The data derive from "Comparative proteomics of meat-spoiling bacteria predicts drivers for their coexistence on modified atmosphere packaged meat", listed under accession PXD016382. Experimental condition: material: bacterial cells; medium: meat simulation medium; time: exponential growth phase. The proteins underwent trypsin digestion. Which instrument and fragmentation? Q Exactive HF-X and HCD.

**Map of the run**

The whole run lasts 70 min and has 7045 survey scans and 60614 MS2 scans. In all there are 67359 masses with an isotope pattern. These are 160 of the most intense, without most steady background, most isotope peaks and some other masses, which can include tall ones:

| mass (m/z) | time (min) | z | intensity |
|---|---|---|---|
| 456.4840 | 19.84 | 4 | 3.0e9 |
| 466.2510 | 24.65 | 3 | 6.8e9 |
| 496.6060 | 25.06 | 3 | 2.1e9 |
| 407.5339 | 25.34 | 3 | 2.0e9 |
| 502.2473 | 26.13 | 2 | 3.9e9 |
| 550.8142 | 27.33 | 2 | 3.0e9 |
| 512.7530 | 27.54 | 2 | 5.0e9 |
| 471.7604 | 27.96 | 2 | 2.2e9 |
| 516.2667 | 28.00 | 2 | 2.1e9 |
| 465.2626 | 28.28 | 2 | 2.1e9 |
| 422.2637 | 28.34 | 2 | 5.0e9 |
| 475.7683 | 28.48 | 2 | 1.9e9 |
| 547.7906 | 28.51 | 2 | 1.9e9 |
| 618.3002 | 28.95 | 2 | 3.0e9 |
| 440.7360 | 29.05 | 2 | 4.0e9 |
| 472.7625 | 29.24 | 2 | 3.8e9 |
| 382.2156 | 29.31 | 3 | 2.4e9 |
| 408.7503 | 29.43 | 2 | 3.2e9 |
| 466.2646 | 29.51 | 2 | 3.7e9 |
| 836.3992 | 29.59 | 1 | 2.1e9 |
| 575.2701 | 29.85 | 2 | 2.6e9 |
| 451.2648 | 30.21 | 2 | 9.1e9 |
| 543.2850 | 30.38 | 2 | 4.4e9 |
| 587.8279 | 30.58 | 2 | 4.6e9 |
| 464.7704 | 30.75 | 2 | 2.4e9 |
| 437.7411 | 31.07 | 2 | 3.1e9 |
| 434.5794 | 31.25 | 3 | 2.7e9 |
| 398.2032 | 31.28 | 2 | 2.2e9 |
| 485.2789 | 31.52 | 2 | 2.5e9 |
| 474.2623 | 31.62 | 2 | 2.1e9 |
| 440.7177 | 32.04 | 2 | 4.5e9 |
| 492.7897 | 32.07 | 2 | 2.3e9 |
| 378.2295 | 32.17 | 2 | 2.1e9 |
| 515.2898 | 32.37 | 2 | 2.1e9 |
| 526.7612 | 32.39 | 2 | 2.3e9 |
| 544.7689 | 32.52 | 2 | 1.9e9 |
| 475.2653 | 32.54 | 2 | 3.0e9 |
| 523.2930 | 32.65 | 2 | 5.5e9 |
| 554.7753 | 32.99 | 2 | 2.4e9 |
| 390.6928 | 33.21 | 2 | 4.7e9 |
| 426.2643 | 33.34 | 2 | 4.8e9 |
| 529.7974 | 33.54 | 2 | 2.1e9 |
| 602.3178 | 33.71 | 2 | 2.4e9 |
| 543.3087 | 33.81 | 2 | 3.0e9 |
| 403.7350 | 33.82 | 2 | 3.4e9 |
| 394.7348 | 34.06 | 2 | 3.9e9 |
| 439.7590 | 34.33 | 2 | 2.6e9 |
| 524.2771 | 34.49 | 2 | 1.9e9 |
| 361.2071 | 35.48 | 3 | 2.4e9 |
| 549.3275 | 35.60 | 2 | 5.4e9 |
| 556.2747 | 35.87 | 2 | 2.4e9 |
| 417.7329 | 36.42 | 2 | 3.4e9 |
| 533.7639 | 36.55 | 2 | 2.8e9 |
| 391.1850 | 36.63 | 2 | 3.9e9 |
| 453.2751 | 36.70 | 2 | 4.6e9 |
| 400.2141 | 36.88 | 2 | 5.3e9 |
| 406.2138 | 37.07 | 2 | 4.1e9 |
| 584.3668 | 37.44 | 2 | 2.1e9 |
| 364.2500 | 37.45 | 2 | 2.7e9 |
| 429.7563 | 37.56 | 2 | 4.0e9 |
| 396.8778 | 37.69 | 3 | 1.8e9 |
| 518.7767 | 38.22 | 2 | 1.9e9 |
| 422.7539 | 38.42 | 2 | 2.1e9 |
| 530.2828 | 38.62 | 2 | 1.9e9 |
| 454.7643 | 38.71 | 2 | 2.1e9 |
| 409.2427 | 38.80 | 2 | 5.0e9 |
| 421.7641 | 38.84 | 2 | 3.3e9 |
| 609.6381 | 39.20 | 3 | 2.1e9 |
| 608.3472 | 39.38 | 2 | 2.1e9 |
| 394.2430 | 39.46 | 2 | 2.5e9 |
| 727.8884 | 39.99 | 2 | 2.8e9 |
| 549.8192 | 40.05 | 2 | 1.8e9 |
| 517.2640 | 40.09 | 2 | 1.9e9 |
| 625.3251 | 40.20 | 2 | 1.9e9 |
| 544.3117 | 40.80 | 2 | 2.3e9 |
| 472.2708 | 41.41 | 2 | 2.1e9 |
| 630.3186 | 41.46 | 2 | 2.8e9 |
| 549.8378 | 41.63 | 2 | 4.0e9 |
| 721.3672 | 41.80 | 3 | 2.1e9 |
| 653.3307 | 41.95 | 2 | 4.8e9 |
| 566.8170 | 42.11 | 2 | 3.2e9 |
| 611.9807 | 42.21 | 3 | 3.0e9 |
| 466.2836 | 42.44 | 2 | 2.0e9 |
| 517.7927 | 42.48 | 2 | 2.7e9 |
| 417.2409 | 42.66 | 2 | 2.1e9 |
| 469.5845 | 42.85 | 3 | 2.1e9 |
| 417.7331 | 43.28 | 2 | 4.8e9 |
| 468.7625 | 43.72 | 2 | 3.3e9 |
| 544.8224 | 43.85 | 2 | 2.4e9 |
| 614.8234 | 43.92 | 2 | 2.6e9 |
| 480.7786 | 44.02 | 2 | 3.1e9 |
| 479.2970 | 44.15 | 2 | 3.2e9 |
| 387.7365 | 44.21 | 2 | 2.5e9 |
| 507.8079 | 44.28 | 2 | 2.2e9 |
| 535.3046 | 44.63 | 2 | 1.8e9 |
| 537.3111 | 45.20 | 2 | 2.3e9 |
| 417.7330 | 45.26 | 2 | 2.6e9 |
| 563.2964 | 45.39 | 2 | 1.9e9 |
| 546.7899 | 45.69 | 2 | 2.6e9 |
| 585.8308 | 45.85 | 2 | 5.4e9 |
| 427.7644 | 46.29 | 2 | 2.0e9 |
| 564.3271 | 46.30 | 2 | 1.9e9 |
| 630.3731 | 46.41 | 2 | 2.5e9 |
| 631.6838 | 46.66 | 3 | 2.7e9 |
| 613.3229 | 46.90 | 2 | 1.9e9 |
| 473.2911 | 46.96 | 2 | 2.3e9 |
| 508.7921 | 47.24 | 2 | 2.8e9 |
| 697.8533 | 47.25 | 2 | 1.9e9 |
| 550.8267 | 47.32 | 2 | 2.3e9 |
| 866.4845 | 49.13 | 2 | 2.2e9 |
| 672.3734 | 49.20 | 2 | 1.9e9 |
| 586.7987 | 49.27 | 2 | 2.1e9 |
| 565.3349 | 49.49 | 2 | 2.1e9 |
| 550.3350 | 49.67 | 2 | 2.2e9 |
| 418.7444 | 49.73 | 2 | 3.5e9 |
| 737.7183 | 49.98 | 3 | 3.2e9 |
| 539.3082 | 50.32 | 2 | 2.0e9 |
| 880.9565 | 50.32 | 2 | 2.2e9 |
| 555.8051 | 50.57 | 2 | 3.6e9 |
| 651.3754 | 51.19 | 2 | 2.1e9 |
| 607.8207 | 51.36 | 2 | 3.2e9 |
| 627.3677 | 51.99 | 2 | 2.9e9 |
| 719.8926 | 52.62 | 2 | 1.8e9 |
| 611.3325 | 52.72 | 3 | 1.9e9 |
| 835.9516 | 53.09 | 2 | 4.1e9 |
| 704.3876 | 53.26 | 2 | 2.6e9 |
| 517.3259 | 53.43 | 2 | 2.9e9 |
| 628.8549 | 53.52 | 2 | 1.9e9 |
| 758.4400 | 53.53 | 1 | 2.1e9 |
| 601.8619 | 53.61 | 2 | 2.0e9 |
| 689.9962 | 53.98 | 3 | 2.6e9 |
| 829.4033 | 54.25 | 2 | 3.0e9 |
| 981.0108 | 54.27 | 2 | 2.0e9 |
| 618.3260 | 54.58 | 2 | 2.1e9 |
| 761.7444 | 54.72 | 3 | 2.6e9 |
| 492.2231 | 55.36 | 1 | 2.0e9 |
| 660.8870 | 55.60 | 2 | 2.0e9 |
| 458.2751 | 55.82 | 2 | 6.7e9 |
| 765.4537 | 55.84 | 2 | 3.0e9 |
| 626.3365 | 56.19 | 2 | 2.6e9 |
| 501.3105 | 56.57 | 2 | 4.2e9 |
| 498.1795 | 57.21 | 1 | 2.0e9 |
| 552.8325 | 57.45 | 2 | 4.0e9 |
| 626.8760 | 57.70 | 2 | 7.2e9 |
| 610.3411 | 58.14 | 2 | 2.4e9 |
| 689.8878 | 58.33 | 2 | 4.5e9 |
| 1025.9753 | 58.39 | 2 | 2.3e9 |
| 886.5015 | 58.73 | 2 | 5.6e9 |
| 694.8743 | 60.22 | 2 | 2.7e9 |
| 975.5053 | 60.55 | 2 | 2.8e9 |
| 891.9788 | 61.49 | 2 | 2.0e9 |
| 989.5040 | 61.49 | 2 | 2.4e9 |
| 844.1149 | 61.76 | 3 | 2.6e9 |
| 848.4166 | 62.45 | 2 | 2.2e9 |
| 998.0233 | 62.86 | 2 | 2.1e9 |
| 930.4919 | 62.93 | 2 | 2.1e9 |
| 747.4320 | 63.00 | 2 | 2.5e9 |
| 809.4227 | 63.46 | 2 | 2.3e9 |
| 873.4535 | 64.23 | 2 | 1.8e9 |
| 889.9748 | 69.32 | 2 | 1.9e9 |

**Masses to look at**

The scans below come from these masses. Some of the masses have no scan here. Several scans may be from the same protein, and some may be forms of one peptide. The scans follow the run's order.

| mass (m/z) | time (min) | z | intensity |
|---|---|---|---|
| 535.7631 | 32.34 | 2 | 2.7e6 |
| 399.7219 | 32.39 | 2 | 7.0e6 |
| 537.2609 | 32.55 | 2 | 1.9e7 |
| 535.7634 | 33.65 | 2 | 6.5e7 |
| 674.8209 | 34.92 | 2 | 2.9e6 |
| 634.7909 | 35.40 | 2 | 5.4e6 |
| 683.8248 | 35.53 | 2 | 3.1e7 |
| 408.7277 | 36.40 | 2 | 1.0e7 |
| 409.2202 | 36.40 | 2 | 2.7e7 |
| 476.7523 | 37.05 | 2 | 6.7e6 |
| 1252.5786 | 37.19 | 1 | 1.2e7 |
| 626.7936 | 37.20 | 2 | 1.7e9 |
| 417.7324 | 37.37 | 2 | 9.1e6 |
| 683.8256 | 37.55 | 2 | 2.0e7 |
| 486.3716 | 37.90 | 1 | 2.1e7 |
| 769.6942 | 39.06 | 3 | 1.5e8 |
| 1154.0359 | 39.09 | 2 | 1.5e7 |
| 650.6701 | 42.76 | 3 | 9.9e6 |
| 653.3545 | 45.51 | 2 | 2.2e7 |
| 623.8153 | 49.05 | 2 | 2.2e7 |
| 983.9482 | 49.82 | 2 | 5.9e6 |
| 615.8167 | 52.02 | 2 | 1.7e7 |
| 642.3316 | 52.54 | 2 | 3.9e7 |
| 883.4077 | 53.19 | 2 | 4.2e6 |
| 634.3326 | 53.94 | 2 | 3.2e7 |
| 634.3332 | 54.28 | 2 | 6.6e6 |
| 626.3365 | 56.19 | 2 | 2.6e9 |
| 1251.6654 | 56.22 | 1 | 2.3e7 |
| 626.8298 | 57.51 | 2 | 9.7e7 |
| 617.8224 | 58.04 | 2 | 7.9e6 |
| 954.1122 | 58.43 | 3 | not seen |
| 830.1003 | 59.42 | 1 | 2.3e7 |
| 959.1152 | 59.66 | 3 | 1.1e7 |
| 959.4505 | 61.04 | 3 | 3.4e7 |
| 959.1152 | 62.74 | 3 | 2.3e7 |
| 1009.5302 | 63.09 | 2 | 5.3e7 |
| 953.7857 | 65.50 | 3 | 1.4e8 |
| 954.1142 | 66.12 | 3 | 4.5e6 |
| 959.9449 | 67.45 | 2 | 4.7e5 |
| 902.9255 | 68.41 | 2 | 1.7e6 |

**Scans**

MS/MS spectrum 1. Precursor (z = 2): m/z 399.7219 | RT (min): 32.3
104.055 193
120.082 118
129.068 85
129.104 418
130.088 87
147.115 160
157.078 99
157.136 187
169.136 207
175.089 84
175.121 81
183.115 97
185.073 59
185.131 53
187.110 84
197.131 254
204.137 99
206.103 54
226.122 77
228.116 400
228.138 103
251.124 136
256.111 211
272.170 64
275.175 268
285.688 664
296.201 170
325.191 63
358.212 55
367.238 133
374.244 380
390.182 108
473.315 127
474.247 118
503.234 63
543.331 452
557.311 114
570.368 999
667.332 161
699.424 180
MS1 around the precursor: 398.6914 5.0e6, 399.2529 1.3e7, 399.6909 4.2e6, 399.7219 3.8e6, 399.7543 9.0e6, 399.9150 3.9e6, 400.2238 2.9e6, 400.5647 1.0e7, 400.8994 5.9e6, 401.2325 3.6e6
Sequence: not identified

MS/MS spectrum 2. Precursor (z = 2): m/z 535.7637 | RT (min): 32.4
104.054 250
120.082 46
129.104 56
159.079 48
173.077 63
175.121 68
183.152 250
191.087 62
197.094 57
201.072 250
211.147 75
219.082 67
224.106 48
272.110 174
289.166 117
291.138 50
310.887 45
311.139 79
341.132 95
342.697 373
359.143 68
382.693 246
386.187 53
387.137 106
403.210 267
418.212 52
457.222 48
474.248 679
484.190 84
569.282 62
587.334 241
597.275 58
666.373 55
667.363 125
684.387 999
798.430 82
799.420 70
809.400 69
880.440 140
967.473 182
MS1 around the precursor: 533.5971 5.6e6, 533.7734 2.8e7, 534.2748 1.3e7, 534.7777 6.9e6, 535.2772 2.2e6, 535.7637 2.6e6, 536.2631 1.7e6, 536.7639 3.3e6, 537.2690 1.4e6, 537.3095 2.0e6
Sequence: MSAN(-nh3)PIANGGR
Match confidence: 0.75
Other candidates: nothing close
Peak labels:
684.387	y7
474.248	y5
342.697	y7^2+
403.210	y4
201.072	b2-H2O
104.054	Imm-M
183.152	internal PI-CO
382.693	y8-NH3^2+
587.334	y6
272.110	b3-H2O
667.363	y7-NH3
289.166	y3
387.137	b4
484.190	b5
211.147	internal PI
175.121	y1
359.143	a4
219.082	b2
569.282	a6
191.087	a2
597.275	b6
386.187	y4-NH3
418.212	y9-NH3^2+
159.079	internal SA
457.222	y5-NH3

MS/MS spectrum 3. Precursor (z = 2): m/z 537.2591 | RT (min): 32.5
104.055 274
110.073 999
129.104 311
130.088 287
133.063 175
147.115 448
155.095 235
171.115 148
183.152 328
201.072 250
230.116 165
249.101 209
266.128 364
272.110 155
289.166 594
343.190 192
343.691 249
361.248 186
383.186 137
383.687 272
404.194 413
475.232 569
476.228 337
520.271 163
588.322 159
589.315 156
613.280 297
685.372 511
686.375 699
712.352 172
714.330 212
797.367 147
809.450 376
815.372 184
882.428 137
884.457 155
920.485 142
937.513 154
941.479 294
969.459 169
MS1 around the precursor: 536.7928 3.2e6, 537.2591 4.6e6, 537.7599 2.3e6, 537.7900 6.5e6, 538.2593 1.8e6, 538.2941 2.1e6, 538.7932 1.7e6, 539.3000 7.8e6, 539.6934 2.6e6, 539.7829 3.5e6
Sequence: GHEFAAVTQN
Match confidence: 0.30
Other candidates: nothing close
Peak labels:
110.073	Imm-H
613.280	b6
133.063	y1
712.352	b7

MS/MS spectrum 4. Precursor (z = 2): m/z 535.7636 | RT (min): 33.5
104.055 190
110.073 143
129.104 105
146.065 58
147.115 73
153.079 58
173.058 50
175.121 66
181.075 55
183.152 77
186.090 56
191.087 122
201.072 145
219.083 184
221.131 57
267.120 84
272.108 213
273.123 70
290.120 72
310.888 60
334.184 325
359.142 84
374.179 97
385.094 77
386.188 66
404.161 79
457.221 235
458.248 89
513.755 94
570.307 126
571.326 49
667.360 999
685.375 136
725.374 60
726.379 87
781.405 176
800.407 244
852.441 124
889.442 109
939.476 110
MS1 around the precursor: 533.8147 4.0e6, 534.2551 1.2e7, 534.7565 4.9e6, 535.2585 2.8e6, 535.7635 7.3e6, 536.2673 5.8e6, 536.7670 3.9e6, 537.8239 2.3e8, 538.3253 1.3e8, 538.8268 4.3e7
Sequence: MSANPIAN(-nh3)GGR
Match confidence: 0.70
Other candidates: nothing close
Peak labels:
667.360	y7
334.184	y7^2+
457.221	y5
272.108	b3-H2O
104.055	Imm-M
219.083	b2
781.405	y8
201.072	b2-H2O
570.307	y6
852.441	y9
191.087	a2
939.476	y10
404.161	b4
290.120	b3
273.123	internal SAN
175.121	y1
186.090	internal AN

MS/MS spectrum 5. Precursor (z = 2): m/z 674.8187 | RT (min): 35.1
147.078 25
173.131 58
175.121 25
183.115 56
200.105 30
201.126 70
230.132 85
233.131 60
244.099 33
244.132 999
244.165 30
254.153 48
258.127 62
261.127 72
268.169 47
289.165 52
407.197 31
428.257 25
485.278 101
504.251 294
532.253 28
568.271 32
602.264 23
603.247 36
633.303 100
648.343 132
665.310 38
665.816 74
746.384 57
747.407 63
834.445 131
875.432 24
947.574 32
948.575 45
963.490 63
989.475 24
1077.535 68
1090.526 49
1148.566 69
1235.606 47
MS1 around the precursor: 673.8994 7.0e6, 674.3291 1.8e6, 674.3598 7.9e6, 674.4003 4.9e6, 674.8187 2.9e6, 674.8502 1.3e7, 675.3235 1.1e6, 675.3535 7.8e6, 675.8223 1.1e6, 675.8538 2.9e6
Sequence: (pyro)-QFTNEITNENR
Match confidence: 0.90
Other candidates: nothing close
Peak labels:
633.303	y5
665.816	precursor-H2O^2+
746.384	y6
289.165	y2
1090.526	y9
603.247	b5
532.253	y4
175.121	y1
875.432	y7
989.475	y8

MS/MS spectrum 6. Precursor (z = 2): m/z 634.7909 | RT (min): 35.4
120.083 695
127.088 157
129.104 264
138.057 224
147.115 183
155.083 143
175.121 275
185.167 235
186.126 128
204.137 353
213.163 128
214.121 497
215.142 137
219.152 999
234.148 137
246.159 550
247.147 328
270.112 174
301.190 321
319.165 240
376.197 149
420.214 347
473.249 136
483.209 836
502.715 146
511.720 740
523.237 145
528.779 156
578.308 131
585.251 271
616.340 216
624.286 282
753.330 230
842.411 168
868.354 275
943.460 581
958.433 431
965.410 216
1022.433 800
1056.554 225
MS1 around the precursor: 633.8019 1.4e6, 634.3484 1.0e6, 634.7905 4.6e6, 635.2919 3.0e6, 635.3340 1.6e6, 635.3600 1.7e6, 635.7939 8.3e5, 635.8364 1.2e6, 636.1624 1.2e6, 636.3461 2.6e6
Sequence: VFGPDETM(ox)SNR
Match confidence: 0.99
Other candidates: nothing close
Peak labels:
219.152	a2
483.209	y8^2+
1022.433	y9
511.720	y9^2+
120.083	Imm-F
958.433	y9-CH4SO
247.147	b2
624.286	y5
868.354	y7
175.121	y1
585.251	y10^2+
753.330	y6
965.410	y8
270.112	internal GPD
127.088	internal GP-CO
376.197	y3
502.715	y9-H2O^2+
523.237	y4
155.083	internal GP

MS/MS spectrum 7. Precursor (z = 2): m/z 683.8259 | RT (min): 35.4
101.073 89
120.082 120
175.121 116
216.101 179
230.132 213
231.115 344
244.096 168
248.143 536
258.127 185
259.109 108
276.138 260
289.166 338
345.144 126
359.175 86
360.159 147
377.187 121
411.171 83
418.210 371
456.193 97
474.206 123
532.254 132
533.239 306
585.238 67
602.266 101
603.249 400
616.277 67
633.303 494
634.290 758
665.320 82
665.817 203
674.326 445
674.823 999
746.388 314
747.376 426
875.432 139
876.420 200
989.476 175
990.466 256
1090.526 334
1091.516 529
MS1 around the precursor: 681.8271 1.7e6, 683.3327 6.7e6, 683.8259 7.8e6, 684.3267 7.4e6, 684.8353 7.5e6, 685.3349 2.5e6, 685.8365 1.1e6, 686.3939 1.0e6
Sequence: QFTNEITN(deam)ENR
Match confidence: 0.95
Other candidates: nothing close
Peak labels:
674.823	precursor-H2O^2+
634.290	y5
248.143	a2
1091.516	y9
747.376	y6
603.249	b5-NH3
418.210	y3
289.166	y2
533.239	y4
276.138	b2
990.466	y8
876.420	y7
258.127	b2-H2O
216.101	internal TN
244.096	internal NE
360.159	b3-NH3
345.144	internal TNE
474.206	b4-NH3
377.187	b3
120.082	Imm-F
175.121	y1
259.109	b2-NH3
602.266	b5-H2O
101.073	a1
359.175	b3-H2O
616.277	y5-H2O

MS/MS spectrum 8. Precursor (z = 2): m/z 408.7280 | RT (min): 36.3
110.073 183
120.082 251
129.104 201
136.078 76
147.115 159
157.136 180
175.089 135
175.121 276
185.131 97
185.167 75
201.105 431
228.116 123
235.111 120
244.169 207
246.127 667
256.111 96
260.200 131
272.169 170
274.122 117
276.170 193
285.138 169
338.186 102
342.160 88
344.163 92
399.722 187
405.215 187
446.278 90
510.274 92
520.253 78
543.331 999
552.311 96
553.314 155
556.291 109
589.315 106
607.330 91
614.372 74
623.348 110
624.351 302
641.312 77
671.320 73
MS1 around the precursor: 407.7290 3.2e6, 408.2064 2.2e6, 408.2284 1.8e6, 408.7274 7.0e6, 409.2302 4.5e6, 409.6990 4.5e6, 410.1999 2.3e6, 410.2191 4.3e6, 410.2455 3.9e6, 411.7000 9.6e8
Sequence: no confident match

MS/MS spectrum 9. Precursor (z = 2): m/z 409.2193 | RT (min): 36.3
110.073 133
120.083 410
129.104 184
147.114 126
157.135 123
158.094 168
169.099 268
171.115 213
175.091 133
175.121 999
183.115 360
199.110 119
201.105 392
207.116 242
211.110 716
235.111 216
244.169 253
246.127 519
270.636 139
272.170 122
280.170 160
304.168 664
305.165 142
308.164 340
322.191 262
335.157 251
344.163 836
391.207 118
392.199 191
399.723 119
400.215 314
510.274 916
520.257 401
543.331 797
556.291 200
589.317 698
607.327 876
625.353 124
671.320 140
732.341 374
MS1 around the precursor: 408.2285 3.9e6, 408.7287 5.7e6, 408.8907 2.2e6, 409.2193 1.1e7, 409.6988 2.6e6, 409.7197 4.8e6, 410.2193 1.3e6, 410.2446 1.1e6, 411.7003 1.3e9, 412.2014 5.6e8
Sequence: LN(-nh3)PTSFR
Match confidence: 0.40
Other candidates: nothing close
Peak labels:
175.121	y1
510.274	y4
607.327	y5
344.163	y6-NH3^2+
211.110	b2
589.317	y5-H2O
304.168	y5^2+
120.083	Imm-F
183.115	a2
308.164	b3
400.215	precursor-H2O^2+
322.191	y2
207.116	internal SF-CO
235.111	internal SF
171.115	internal PT-CO
392.199	y3-NH3
158.094	y1-NH3
280.170	a3
305.165	y2-NH3
199.110	internal PT

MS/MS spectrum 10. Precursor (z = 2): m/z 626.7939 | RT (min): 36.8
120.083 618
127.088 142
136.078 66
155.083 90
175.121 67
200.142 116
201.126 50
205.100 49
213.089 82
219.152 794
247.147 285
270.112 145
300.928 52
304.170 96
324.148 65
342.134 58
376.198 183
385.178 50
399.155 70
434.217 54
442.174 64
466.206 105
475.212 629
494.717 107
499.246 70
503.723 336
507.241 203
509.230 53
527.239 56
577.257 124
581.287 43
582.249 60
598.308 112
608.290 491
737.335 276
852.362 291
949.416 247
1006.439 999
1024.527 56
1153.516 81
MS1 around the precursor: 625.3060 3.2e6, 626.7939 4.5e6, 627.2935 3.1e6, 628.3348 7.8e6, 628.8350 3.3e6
Compared with scan 6, this peptide measures about 15.99 Da lighter. The peaks in common include that scan's b2, y1 and y3. Shifted by that mass: that scan's y4 to 507.241, y5 to 608.290, y6 to 737.335, y7 to 852.362, y8 to 949.416.
Sequence: VFGPDETMSNR
Match confidence: 0.99
Other candidates: nothing close
Peak labels:
1006.439	y9
219.152	a2
475.212	y8^2+
120.083	Imm-F
608.290	y5
503.723	y9^2+
852.362	y7
247.147	b2
737.335	y6
949.416	y8
507.241	y4
376.198	y3
270.112	internal GPD
127.088	internal GP-CO
577.257	y10^2+
494.717	y9-H2O^2+
466.206	y8-H2O^2+
304.170	b3
155.083	internal GP
213.089	internal PD
1153.516	y10
399.155	internal GPDE
175.121	y1
342.134	internal PDE
205.100	internal FG

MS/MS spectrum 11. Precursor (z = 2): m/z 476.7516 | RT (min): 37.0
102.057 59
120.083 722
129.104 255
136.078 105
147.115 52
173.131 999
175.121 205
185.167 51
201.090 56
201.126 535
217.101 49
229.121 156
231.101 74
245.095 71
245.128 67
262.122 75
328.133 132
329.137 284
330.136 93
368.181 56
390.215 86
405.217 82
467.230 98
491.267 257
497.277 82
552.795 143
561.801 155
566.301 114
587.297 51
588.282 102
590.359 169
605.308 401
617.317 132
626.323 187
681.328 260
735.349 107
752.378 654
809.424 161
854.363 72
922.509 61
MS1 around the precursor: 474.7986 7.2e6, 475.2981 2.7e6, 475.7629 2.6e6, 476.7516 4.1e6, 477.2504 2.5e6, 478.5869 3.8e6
Sequence: SLFNTTNR
Match confidence: 0.99
Other candidates: nothing close
Peak labels:
173.131	a2
120.083	Imm-F
752.378	y6
201.126	b2
605.308	y5
491.267	y4
175.121	y1
735.349	y6-NH3
588.282	y5-NH3
390.215	y3
262.122	internal FN
368.181	y6-NH3^2+
587.297	y5-H2O

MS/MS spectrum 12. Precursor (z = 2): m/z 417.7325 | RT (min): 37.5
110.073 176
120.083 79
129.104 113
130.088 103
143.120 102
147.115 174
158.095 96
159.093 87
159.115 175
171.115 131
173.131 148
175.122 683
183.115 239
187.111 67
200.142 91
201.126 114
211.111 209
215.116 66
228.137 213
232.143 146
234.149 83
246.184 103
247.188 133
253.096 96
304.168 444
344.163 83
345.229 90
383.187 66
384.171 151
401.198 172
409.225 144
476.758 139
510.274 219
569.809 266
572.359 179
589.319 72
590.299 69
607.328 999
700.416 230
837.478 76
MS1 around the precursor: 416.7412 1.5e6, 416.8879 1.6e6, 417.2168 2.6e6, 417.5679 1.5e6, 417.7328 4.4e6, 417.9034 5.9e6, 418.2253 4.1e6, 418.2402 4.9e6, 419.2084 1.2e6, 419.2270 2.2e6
Sequence: LNPTSFR
Match confidence: 0.95
Other candidates: nothing close
Peak labels:
607.328	y5
175.122	y1
304.168	y5^2+
510.274	y4
228.137	b2
211.111	b2-NH3
409.225	y3
158.095	y1-NH3
200.142	a2
120.083	Imm-F
589.319	y5-H2O
590.299	y5-NH3
Looks chimeric with: ISVDHQNLIGR, 3+, precursor 417.90. Ions: b2 201.126, y2 232.143, y3 345.229, y5 572.359, y6 700.416, y7 837.478

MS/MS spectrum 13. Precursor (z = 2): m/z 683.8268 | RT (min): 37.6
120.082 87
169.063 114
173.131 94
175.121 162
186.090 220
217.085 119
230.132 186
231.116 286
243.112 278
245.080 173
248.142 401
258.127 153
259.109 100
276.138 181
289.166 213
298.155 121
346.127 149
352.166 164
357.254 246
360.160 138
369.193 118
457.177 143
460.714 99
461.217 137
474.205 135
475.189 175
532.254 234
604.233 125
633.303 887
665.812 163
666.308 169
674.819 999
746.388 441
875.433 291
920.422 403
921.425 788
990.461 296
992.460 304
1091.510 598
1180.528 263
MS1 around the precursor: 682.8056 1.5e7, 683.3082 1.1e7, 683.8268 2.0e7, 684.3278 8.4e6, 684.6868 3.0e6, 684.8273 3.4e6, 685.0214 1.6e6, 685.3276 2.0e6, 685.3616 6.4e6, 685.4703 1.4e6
Same precursor as scan 7, but 2 min later. A modification may sit on another residue here, which would move the fragments between the two sites. Recurring here: scan 7's b2, y1, y2, y8 and y9.
Sequence: QFTN(deam)EITNENR
Match confidence: 0.99
Other candidates: nothing close
Peak labels:
674.819	precursor-H2O^2+
633.303	y5
1091.510	y9
746.388	y6
248.142	a2
990.461	y8
875.433	y7
532.254	y4
289.166	y2
276.138	b2
475.189	b4-NH3
245.080	internal N(deam)E
175.121	y1
258.127	b2-H2O
346.127	internal TN(deam)E
360.160	b3-NH3
474.205	b4-H2O
604.233	b5-NH3
217.085	internal TN(deam)
259.109	b2-NH3
120.082	Imm-F

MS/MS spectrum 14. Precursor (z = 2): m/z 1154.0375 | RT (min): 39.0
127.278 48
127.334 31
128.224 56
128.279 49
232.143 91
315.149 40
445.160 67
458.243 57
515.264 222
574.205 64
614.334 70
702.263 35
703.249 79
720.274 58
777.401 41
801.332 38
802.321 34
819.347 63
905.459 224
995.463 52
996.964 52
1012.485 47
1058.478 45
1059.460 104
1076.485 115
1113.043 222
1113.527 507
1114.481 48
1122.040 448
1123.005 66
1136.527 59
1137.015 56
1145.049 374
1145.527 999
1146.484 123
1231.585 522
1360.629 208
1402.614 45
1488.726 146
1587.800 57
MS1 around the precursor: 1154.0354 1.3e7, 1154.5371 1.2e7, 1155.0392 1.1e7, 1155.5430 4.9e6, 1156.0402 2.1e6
Sequence: QWM(ox)EEVKEPNDQYVGPEGR
Match confidence: 0.99
Other candidates: nothing close
Peak labels:
1145.527	precursor-NH3^2+
1231.585	y11
1122.040	precursor-CH4SO^2+
905.459	y8
515.264	y5
1360.629	y12
1488.726	y13
1076.485	b8
1059.460	b8-NH3
232.143	y2
703.249	b5-NH3
614.334	y6
445.160	b3-NH3
574.205	b4-NH3
819.347	b6
720.274	b5
458.243	y4
1587.800	y14
996.964	y17^2+
1012.485	b8-CH4SO
1402.614	b11
1058.478	b8-H2O
777.401	y7
315.149	b2
801.332	b6-H2O
702.263	b5-H2O
802.321	b6-NH3

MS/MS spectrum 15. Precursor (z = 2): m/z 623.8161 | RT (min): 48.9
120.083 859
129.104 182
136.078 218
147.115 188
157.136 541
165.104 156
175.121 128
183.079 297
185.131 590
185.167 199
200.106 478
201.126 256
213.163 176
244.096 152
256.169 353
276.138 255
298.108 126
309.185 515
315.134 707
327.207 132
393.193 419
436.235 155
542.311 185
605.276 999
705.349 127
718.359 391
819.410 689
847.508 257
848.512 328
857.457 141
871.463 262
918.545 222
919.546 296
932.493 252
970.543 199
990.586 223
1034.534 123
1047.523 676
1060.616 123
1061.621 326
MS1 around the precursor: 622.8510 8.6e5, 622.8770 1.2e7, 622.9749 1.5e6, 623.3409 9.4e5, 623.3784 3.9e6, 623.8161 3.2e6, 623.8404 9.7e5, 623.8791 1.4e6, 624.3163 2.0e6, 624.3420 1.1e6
Sequence: AQDLTLPDW(diox)R
Match confidence: 0.90
Other candidates: nothing close
Peak labels:
605.276	y4
315.134	b3
819.410	y6
1047.523	y8
200.106	b2
393.193	y2
718.359	y5
183.079	b2-NH3
932.493	y7
244.096	internal QD
175.121	y1
298.108	b3-NH3

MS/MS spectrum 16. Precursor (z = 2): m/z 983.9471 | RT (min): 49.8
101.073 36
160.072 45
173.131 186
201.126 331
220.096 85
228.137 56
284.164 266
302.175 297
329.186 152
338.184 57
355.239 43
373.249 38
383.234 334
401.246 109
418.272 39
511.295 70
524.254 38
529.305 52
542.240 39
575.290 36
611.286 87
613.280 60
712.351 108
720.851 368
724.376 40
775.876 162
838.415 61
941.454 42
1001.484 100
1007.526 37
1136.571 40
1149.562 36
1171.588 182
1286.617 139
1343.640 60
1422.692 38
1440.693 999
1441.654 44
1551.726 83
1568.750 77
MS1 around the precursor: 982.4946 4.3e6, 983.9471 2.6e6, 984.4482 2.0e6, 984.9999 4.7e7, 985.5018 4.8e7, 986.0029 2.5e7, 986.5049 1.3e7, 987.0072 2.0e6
Sequence: GHEFAAVTQNMDMTTLSN
Match confidence: 0.90
Other candidates: nothing close
Peak labels:
712.351	b7
220.096	y2
613.280	b6
941.454	b9
542.240	b5
101.073	Imm-Q

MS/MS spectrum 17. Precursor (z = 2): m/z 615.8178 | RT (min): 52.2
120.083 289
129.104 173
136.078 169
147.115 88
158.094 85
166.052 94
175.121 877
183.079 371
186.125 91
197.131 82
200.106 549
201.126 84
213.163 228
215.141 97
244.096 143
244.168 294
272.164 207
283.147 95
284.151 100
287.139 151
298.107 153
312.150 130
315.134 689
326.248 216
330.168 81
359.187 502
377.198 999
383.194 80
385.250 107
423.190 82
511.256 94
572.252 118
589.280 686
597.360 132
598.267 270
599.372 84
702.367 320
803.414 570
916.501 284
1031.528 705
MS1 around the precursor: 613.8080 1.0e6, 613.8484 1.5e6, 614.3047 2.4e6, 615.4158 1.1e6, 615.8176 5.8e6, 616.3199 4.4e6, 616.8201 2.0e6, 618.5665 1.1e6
Relative to scan 15, this peptide measures about 16.00 Da lighter. Shared peaks include scan 15's b2, b3 and y1. Moved by the same mass: scan 15's y2 to 377.198, y4 to 589.280, y5 to 702.367, y6 to 803.414, y7 to 916.501.
Sequence: AQDLTLPDW(ox)R
Match confidence: 0.75
Other candidates: nothing close
Peak labels:
377.198	y2
175.121	y1
1031.528	y8
315.134	b3
589.280	y4
803.414	y6
200.106	b2
359.187	y2-H2O
183.079	b2-NH3
702.367	y5
916.501	y7
298.107	b3-NH3
287.139	a3
244.096	internal QD
572.252	y4-NH3
215.141	internal LT
511.256	b5-H2O
158.094	y1-NH3
197.131	internal LT-H2O
330.168	internal DLT

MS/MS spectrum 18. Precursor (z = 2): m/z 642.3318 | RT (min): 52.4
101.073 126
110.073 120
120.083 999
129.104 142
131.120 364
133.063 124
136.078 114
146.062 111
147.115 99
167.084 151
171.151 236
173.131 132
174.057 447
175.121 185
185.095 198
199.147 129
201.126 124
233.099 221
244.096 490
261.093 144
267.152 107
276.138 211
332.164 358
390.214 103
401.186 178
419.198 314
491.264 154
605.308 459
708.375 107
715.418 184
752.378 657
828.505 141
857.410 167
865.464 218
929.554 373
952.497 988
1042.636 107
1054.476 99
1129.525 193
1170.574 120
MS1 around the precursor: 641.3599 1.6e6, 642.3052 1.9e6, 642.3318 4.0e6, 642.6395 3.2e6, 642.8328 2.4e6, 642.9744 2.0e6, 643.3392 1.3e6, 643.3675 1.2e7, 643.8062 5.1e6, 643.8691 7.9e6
Against scan 11, the neutral mass is about 331.16 Da heavier. Shared peaks include that scan's y1, y3, y4, y5 and y6.
Sequence: LW(diox)SLFNTTNR
Match confidence: 0.90
Other candidates: nothing close
Peak labels:
120.083	Imm-F
952.497	y8
752.378	y6
605.308	y5
332.164	b2
419.198	b3
865.464	y7
175.121	y1
401.186	b3-H2O
491.264	y4
173.131	internal SL-CO
201.126	internal SL
1170.574	y9
390.214	y3

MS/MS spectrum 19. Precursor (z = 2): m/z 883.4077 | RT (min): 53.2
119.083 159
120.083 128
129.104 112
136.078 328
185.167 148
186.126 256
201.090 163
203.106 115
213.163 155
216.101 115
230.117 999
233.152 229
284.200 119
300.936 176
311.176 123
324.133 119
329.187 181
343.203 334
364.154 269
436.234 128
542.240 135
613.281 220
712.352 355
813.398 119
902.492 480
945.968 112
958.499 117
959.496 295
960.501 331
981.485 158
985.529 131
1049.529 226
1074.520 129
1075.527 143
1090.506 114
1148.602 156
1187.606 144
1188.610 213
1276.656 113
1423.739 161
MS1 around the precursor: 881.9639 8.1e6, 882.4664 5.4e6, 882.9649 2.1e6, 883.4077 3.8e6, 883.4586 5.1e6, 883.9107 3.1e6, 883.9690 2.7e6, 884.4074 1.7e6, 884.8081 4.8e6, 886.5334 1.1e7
Relative to scan 16, this peptide measures about 201.08 Da lighter. The peaks in common include scan 16's b5, b6 and b7.
Sequence: GHEFAAVTQNMDMTTL
Match confidence: 0.90
Other candidates: nothing close
Peak labels:
712.352	b7
233.152	y2
613.281	b6
542.240	b5
120.083	Imm-F
324.133	b3
813.398	b8

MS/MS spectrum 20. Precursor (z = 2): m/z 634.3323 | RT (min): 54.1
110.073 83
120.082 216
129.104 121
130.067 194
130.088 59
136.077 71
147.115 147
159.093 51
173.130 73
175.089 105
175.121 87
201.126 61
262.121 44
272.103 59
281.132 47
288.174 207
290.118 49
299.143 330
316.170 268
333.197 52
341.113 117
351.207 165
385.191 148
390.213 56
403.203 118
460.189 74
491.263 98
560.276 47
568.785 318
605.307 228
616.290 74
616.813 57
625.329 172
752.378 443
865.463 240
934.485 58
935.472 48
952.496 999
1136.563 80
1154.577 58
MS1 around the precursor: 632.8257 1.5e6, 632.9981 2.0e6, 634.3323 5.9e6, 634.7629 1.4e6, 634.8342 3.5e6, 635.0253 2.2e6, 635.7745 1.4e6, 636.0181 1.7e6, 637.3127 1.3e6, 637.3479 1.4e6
Relative to scan 18, the neutral mass is about 16.00 Da lighter. Recurring here: that scan's y1, y3, y4, y5, y6, y7 and y8. Moved by the same mass: scan 18's b2 to 316.170, b3 to 403.203, y9 to 1154.577.
Sequence: LW(ox)SLFNTTNR
Match confidence: 0.90
Other candidates: nothing close
Peak labels:
952.496	y8
752.378	y6
568.785	y9-H2O^2+
316.170	b2
865.463	y7
605.307	y5
120.082	Imm-F
288.174	a2
625.329	precursor-H2O^2+
385.191	b3-H2O
403.203	b3
491.263	y4
175.121	y1
1136.563	y9-H2O
173.130	internal SL-CO
201.126	internal SL
1154.577	y9
934.485	y8-H2O
390.213	y3
159.093	Imm-W
290.118	internal W(ox)S
935.472	y8-NH3
262.121	internal FN

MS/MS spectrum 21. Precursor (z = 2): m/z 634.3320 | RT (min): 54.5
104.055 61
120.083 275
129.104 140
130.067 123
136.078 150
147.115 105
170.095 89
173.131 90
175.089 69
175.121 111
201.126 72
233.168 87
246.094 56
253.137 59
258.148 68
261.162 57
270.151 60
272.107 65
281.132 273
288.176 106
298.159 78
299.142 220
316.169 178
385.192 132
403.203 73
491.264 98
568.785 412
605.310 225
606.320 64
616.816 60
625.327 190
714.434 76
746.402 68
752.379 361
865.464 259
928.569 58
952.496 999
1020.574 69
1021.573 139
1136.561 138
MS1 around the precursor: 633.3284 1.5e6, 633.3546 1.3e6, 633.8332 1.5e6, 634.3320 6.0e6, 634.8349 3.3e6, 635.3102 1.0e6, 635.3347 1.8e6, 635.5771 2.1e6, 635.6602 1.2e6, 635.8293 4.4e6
The same precursor as scan 20 and at about the same time. Recurring here: scan 20's b2, b3, y1, y4, y5, y6, y7 and y8.
Sequence: LW(ox)SLFNTTNR
Match confidence: 0.75
Other candidates: nothing close
Peak labels:
952.496	y8
568.785	y9-H2O^2+
752.379	y6
120.083	Imm-F
865.464	y7
605.310	y5
625.327	precursor-H2O^2+
316.169	b2
1136.561	y9-H2O
385.192	b3-H2O
175.121	y1
288.176	a2
491.264	y4
173.131	internal SL-CO
233.168	internal LF-CO
298.159	b2-H2O
403.203	b3
201.126	internal SL
261.162	internal LF

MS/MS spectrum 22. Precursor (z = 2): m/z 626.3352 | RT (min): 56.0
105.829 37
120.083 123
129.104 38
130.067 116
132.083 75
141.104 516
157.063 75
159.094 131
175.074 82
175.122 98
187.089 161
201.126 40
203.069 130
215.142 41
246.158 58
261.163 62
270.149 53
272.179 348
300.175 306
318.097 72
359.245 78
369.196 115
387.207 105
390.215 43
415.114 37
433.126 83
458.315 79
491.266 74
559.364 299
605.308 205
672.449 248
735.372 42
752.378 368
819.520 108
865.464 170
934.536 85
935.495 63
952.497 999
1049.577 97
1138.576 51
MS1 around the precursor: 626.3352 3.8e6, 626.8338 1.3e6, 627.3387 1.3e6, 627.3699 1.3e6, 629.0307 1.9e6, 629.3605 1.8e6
Against scan 20, the neutral mass is about 15.99 Da lighter. Recurring here: that scan's y1, y3, y4, y5, y6, y7 and y8. Moved by the same mass: that scan's b2 to 300.175, b3 to 387.207, y9 to 1138.576.
Sequence: LWSLFNTTNR
Match confidence: 0.99
Other candidates: nothing close
Peak labels:
952.497	y8
752.378	y6
272.179	a2
300.175	b2
605.308	y5
865.464	y7
159.094	Imm-W
120.083	Imm-F
369.196	b3-H2O
387.207	b3
175.122	y1
491.266	y4
261.163	internal LF
1138.576	y9
390.215	y3
201.126	internal SL

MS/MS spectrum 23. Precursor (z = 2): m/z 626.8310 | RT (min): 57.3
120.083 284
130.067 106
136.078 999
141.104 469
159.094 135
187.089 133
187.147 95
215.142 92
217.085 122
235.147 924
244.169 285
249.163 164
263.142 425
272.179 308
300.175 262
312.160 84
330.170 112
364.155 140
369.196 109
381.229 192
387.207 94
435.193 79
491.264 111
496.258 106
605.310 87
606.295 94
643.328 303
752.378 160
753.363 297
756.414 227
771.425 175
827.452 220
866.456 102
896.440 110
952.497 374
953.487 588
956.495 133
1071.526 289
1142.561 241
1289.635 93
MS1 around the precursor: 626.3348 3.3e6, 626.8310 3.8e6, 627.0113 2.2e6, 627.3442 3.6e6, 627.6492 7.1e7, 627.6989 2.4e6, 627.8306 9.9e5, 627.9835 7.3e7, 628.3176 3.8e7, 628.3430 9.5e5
Against scan 22, this peptide measures about 0.99 Da heavier. Recurring here: that scan's b2, b3 and y4. Moved by the same mass: that scan's y5 to 606.295, y6 to 753.363, y7 to 866.456, y8 to 953.487.
Sequence: LWSLFN(deam)TTNR
Match confidence: 0.90
Other candidates: nothing close
Peak labels:
953.487	y8
272.179	a2
753.363	y6
120.083	Imm-F
300.175	b2
364.155	internal FN(deam)T
159.094	Imm-W
491.264	y4
369.196	b3-H2O
866.456	y7
387.207	b3
606.295	y5

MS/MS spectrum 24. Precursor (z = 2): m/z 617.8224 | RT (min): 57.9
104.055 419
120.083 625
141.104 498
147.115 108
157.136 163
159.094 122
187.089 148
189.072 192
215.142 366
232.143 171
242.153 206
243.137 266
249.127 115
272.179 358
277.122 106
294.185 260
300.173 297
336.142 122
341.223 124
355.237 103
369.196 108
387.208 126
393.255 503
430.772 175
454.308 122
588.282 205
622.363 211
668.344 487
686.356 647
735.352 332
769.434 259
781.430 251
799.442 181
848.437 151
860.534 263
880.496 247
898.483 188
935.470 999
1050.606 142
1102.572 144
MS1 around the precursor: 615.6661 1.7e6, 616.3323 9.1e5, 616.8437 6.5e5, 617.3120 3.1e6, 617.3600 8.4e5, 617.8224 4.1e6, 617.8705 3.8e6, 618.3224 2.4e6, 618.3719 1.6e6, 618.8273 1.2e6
Sequence: LWSLFNTTN(-nh3)R
Match confidence: 0.20
Other candidates: LWSLFN(-nh3)TTNR - 0.20
Peak labels for the leading candidate:
935.470	y8
120.083	Imm-F
272.179	a2
735.352	y6
300.173	b2
588.282	y5
848.437	y7
387.208	b3
159.094	Imm-W
369.196	b3-H2O

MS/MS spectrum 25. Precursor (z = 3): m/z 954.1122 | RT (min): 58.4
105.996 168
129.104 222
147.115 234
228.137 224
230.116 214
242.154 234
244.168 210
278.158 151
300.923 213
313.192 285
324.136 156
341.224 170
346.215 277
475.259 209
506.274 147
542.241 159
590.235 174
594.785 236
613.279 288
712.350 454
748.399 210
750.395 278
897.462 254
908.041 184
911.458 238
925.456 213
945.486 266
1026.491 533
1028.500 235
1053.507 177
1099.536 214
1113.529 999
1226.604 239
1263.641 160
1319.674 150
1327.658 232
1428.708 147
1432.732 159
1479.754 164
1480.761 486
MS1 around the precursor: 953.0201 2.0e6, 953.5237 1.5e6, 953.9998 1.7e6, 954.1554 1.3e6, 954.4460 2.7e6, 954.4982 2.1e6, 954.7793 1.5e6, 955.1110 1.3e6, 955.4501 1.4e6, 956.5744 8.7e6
Relative to scan 16, this peptide measures about 893.44 Da heavier. Recurring here: scan 16's b5, b6 and b7. Shifted by that mass: that scan's y2 to 1113.529 (y9 here).
Sequence: GHEFAAVTQNMDMTTLSN(deam)YLEEVMK
Match confidence: 0.99
Other candidates: nothing close
Peak labels:
1113.529	y9
1026.491	y8
712.350	b7
613.279	b6
1226.604	y10
911.458	y7
242.154	internal AAV
147.115	y1
1327.658	y11
129.104	y1-H2O
230.116	internal TQ
748.399	y6
542.241	b5
324.136	b3
278.158	y2
1428.708	y12
506.274	y4

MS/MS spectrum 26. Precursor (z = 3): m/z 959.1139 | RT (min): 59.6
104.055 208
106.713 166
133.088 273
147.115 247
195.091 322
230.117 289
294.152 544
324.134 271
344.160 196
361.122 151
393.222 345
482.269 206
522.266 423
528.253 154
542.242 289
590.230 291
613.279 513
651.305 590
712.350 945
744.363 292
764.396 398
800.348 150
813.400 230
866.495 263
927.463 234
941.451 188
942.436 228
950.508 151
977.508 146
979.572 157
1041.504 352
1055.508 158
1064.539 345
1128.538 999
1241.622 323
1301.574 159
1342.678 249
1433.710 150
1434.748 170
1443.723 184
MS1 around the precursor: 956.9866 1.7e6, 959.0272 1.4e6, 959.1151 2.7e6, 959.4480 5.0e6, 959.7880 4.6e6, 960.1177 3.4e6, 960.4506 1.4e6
Against scan 25, this peptide measures about 15.01 Da heavier. Recurring here: that scan's b3, b5, b6, b7 and y1. Moved by the same mass: scan 25's y8 to 1041.504, y9 to 1128.538, y10 to 1241.622, y11 to 1342.678, y12 to 1443.723.
Sequence: GHEFAAVTQNMDMTTLSNYLEEVM(ox)K
Match confidence: 0.99
Other candidates: nothing close
Peak labels:
1128.538	y9
712.350	b7
651.305	y5
294.152	y2
613.279	b6
522.266	y4
764.396	y6
1041.504	y8
1064.539	y9-CH4SO
393.222	y3
1241.622	y10
195.091	b2
230.117	internal TQ
542.242	b5
324.134	b3
1342.678	y11
147.115	y1
927.463	y7
813.400	b8
104.055	Imm-M
344.160	internal TQN
941.451	b9
1443.723	y12
1301.574	b12
1055.508	b10
528.253	b10^2+
361.122	internal NMD
977.508	y8-CH4SO

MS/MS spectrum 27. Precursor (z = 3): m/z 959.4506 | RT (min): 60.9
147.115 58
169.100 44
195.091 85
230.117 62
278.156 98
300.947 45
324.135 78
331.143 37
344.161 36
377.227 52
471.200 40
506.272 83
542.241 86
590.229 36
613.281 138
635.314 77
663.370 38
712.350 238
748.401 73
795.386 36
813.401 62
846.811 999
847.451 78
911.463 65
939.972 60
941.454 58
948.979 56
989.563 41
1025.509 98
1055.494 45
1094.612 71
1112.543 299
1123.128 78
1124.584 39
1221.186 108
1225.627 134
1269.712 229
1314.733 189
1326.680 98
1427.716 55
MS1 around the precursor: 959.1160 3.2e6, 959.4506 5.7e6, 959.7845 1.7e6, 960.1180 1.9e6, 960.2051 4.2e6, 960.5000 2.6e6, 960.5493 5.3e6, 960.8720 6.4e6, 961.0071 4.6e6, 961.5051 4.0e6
Sequence: GHEFAAVTQNM(ox)DMTTLSNYLEEVMK selected as M+1
Match confidence: 0.55
Other candidates: GHEFAAVTQNMDM(ox)TTLSNYLEEVMK selected as M+1 - 0.45
Peak labels for the leading candidate:
1112.543	y9
712.350	b7
613.281	b6
1225.627	y10
278.156	y2
1025.509	y8
1326.680	y11
542.241	b5
195.091	b2
506.272	y4
324.135	b3
635.314	y5
748.401	y6
911.463	y7
230.117	internal TQ
813.401	b8
147.115	y1
941.454	b9
1427.716	y12
377.227	y3
1055.494	b10
471.200	b4
344.161	internal TQN
795.386	b8-H2O

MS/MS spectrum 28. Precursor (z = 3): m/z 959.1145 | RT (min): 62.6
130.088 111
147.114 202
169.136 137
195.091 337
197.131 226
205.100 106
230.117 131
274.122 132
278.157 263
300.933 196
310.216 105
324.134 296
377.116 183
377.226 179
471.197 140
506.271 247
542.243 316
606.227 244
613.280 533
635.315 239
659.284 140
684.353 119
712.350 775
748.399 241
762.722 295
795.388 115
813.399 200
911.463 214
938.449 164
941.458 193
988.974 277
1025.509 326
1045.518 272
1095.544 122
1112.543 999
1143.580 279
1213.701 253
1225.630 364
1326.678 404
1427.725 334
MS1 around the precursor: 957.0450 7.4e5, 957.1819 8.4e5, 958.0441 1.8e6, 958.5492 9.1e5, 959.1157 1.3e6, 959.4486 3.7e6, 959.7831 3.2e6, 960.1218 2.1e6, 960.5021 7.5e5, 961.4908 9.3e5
The same precursor as scan 26, but 3 min later. A modification may sit on another residue here, which would move the fragments between the two sites. Shared peaks include that scan's b2, b3, b5, b6, b7, b8, b9 and y1.
Sequence: GHEFAAVTQNM(ox)DMTTLSNYLEEVMK
Match confidence: 0.90
Other candidates: GHEFAAVTQNMDM(ox)TTLSNYLEEVMK - 0.05
Peak labels for the leading candidate:
1112.543	y9
712.350	b7
613.280	b6
1326.678	y11
1225.630	y10
195.091	b2
1427.725	y12
1025.509	y8
542.243	b5
324.134	b3
278.157	y2
506.271	y4
748.399	y6
635.315	y5
911.463	y7
147.114	y1
813.399	b8
941.458	b9
377.116	internal NM(ox)D
377.226	y3
659.284	b12^2+
230.117	internal TQ
684.353	a7
795.388	b8-H2O
130.088	y1-NH3

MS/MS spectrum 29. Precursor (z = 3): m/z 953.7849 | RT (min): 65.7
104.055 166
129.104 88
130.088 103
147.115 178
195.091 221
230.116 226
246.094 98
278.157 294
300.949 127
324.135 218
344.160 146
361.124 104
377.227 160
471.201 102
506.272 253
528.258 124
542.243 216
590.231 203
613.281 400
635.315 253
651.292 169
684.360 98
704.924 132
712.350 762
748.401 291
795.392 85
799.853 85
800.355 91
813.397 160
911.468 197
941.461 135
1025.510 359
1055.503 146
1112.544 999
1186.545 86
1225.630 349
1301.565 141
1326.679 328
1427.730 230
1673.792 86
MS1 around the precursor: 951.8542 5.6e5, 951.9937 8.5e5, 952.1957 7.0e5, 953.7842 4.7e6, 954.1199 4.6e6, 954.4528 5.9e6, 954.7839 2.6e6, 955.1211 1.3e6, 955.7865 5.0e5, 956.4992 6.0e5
Against scan 25, the neutral mass is about 0.98 Da lighter. Shared peaks include scan 25's b5, b6, b7, y1, y2, y4, y6 and y7. Moved by the same mass: scan 25's y8 to 1025.510, y9 to 1112.544, y10 to 1225.630, y11 to 1326.679, y12 to 1427.730.
Sequence: GHEFAAVTQNMDMTTLSNYLEEVMK
Match confidence: 0.99
Other candidates: nothing close
Peak labels:
1112.544	y9
712.350	b7
613.281	b6
1025.510	y8
1225.630	y10
1326.679	y11
278.157	y2
748.401	y6
506.272	y4
635.315	y5
1427.730	y12
230.116	internal TQ
195.091	b2
324.135	b3
542.243	b5
911.468	y7
147.115	y1
651.292	b12^2+
104.055	Imm-M
813.397	b8
377.227	y3
344.160	internal TQN
1055.503	b10
1301.565	b12
941.461	b9
528.258	b10^2+
361.124	internal NMD
130.088	y1-NH3
471.201	b4
684.360	a7
246.094	internal NM
129.104	y1-H2O
1673.792	y14
1186.545	b11
795.392	b8-H2O

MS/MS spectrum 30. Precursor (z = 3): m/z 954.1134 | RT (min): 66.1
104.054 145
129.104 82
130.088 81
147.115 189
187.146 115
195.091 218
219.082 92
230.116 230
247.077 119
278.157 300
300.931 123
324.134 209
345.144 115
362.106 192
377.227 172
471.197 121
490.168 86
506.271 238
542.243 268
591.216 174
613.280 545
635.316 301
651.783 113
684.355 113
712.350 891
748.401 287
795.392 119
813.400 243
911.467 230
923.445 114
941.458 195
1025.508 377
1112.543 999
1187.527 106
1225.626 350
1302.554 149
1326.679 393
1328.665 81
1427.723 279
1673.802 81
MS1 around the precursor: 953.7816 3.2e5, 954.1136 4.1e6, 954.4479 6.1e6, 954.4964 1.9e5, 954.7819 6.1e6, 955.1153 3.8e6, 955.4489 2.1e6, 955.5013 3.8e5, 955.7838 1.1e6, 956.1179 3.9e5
Same precursor as scan 25, but 8 min later. A modification may sit on another residue here, which would move the fragments between the two sites. The peaks in common include scan 25's b5, b6, b7, y1, y2, y4, y6 and y7.
Sequence: GHEFAAVTQN(deam)MDMTTLSNYLEEVMK
Match confidence: 0.95
Other candidates: nothing close
Peak labels:
1112.543	y9
712.350	b7
613.280	b6
1326.679	y11
1025.508	y8
1225.626	y10
635.316	y5
278.157	y2
748.401	y6
1427.723	y12
542.243	b5
813.400	b8
506.271	y4
911.467	y7
230.116	internal TQ
195.091	b2
324.134	b3
941.458	b9
362.106	internal N(deam)MD
147.115	y1
377.227	y3
1302.554	b12
104.054	Imm-M
795.392	b8-H2O
247.077	internal N(deam)M
345.144	internal TQN(deam)
923.445	b9-H2O
684.355	a7
651.783	b12^2+
1187.527	b11
219.082	internal N(deam)M-CO
490.168	internal QN(deam)MD
129.104	y1-H2O
130.088	y1-NH3
1673.802	y14

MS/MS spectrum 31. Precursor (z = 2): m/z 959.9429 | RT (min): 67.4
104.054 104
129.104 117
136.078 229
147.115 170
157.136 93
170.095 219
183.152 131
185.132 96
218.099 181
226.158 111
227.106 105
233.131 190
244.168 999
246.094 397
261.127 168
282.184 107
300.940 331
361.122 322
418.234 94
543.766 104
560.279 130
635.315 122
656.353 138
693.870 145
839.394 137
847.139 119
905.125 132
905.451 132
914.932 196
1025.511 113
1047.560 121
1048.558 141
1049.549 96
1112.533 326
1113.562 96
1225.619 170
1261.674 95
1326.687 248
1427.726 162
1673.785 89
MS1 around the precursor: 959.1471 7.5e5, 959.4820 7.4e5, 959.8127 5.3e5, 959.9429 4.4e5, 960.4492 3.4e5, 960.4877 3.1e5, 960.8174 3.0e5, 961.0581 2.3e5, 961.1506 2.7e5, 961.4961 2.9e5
Compared with scan 29, this peptide measures about 940.46 Da lighter. The peaks in common include that scan's y1, y5, y8, y9, y10, y11, y12 and y14.
Sequence: NMDMTTLSNYLEEVMK
Match confidence: 0.99
Other candidates: nothing close
Peak labels:
246.094	b2
1112.533	y9
361.122	b3
1326.687	y11
136.078	Imm-Y
218.099	a2
1225.619	y10
147.115	y1
261.127	y2-NH3
1427.726	y12
635.315	y5
129.104	y1-H2O
1025.511	y8
104.054	Imm-M
1673.785	y14

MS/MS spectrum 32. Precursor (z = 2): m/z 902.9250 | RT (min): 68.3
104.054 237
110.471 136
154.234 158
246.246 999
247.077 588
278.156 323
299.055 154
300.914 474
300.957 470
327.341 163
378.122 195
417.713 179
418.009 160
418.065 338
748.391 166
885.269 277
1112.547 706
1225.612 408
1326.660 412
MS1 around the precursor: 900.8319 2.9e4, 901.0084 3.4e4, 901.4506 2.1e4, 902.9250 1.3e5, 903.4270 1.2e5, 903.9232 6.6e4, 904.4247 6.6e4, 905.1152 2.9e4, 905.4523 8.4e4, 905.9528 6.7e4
Against scan 31, this peptide measures about 114.04 Da lighter. The peaks in common include scan 31's y9, y10 and y11.
Sequence: MDMTTLSNYLEEVMK
Match confidence: 0.99
Other candidates: nothing close
Peak labels:
1112.547	y9
247.077	b2
1326.660	y11
1225.612	y10
278.156	y2
104.054	Imm-M
378.122	b3
748.391	y6

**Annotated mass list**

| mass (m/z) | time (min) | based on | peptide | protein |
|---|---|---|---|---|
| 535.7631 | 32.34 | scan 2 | MSAN(-nh3)PIANGGR (uncertain) | Phosphoketolase family protein (A0A9Q3SWF7), if the peptide is right |
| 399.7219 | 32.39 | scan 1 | unlabelled | - |
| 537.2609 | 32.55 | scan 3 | GHEFAAVTQN (only a guess) | Phosphoketolase family protein (A0A9Q3SWF7), if the peptide is right |
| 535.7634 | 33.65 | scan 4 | MSANPIAN(-nh3)GGR (uncertain) | Phosphoketolase family protein (A0A9Q3SWF7), if the peptide is right |
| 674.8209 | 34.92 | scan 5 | (pyro)-QFTNEITNENR | Phosphoketolase family protein (A0A9Q3SWF7) |
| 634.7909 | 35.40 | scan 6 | VFGPDETM(ox)SNR | Phosphoketolase family protein (A0A9Q3SWF7) |
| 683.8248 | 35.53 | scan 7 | QFTNEITN(deam)ENR | Phosphoketolase family protein (A0A9Q3SWF7) |
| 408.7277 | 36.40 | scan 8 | unlabelled | - |
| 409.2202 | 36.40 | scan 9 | LN(-nh3)PTSFR (only a guess) | Phosphoketolase family protein (A0A9Q3SWF7), if the peptide is right |
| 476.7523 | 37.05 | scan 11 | SLFNTTNR | Phosphoketolase family protein (A0A9Q3SWF7) |
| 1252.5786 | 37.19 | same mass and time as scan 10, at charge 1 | VFGPDETMSNR | Phosphoketolase family protein (A0A9Q3SWF7) |
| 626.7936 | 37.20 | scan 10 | VFGPDETMSNR | Phosphoketolase family protein (A0A9Q3SWF7) |
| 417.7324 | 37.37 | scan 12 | LNPTSFR | Phosphoketolase family protein (A0A9Q3SWF7) |
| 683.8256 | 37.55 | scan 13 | QFTN(deam)EITNENR | Phosphoketolase family protein (A0A9Q3SWF7) |
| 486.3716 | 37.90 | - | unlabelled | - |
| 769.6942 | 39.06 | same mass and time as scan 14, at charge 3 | QWM(ox)EEVKEPNDQYVGPEGR | Phosphoketolase family protein (A0A9Q3SWF7) |
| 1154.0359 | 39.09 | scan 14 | QWM(ox)EEVKEPNDQYVGPEGR | Phosphoketolase family protein (A0A9Q3SWF7) |
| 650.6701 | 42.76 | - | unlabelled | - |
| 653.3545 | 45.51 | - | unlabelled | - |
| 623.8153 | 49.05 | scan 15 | AQDLTLPDW(diox)R | Phosphoketolase family protein (A0A9Q3SWF7) |
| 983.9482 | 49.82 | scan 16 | GHEFAAVTQNMDMTTLSN | Phosphoketolase family protein (A0A9Q3SWF7) |
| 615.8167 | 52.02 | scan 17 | AQDLTLPDW(ox)R (uncertain) | Phosphoketolase family protein (A0A9Q3SWF7), if the peptide is right |
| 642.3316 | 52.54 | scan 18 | LW(diox)SLFNTTNR | Phosphoketolase family protein (A0A9Q3SWF7) |
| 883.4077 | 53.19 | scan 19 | GHEFAAVTQNMDMTTL | Phosphoketolase family protein (A0A9Q3SWF7) |
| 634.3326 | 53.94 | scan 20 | LW(ox)SLFNTTNR | Phosphoketolase family protein (A0A9Q3SWF7) |
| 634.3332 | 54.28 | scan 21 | LW(ox)SLFNTTNR (uncertain) | Phosphoketolase family protein (A0A9Q3SWF7), if the peptide is right |
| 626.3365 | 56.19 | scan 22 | LWSLFNTTNR | Phosphoketolase family protein (A0A9Q3SWF7) |
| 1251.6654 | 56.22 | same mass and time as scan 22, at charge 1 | LWSLFNTTNR | Phosphoketolase family protein (A0A9Q3SWF7) |
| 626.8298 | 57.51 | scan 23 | LWSLFN(deam)TTNR | Phosphoketolase family protein (A0A9Q3SWF7) |
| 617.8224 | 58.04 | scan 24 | LWSLFNTTN(-nh3)R (only a guess) | Phosphoketolase family protein (A0A9Q3SWF7), if the peptide is right |
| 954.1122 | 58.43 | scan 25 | GHEFAAVTQNMDMTTLSN(deam)YLEEVMK | Phosphoketolase family protein (A0A9Q3SWF7) |
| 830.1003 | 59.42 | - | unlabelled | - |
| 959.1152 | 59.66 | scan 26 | GHEFAAVTQNMDMTTLSNYLEEVM(ox)K | Phosphoketolase family protein (A0A9Q3SWF7) |
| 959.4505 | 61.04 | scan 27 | GHEFAAVTQNM(ox)DMTTLSNYLEEVMK selected as M+1 (site uncertain) | Phosphoketolase family protein (A0A9Q3SWF7) |
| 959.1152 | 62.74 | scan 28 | GHEFAAVTQNM(ox)DMTTLSNYLEEVMK (site uncertain) | Phosphoketolase family protein (A0A9Q3SWF7) |
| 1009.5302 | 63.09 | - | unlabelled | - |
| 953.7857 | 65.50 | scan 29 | GHEFAAVTQNMDMTTLSNYLEEVMK | Phosphoketolase family protein (A0A9Q3SWF7) |
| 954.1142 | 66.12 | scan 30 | GHEFAAVTQN(deam)MDMTTLSNYLEEVMK | Phosphoketolase family protein (A0A9Q3SWF7) |
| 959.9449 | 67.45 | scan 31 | NMDMTTLSNYLEEVMK | Phosphoketolase family protein (A0A9Q3SWF7) |
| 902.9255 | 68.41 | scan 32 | MDMTTLSNYLEEVMK | Phosphoketolase family protein (A0A9Q3SWF7) |

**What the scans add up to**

- Scans 5, 6, 7, 10, 11, 12, 13, 14, 15, 16, 18, 19, 20, 22, 23, 25, 26, 27, 28, 29, 30, 31 and 32: 12 peptides of Phosphoketolase family protein (C122C_1576, A0A9Q3SWF7). These scans cover residues 382-474 of its 817 residues. Scans 2, 3, 4, 9, 17, 21 and 24 may belong here too.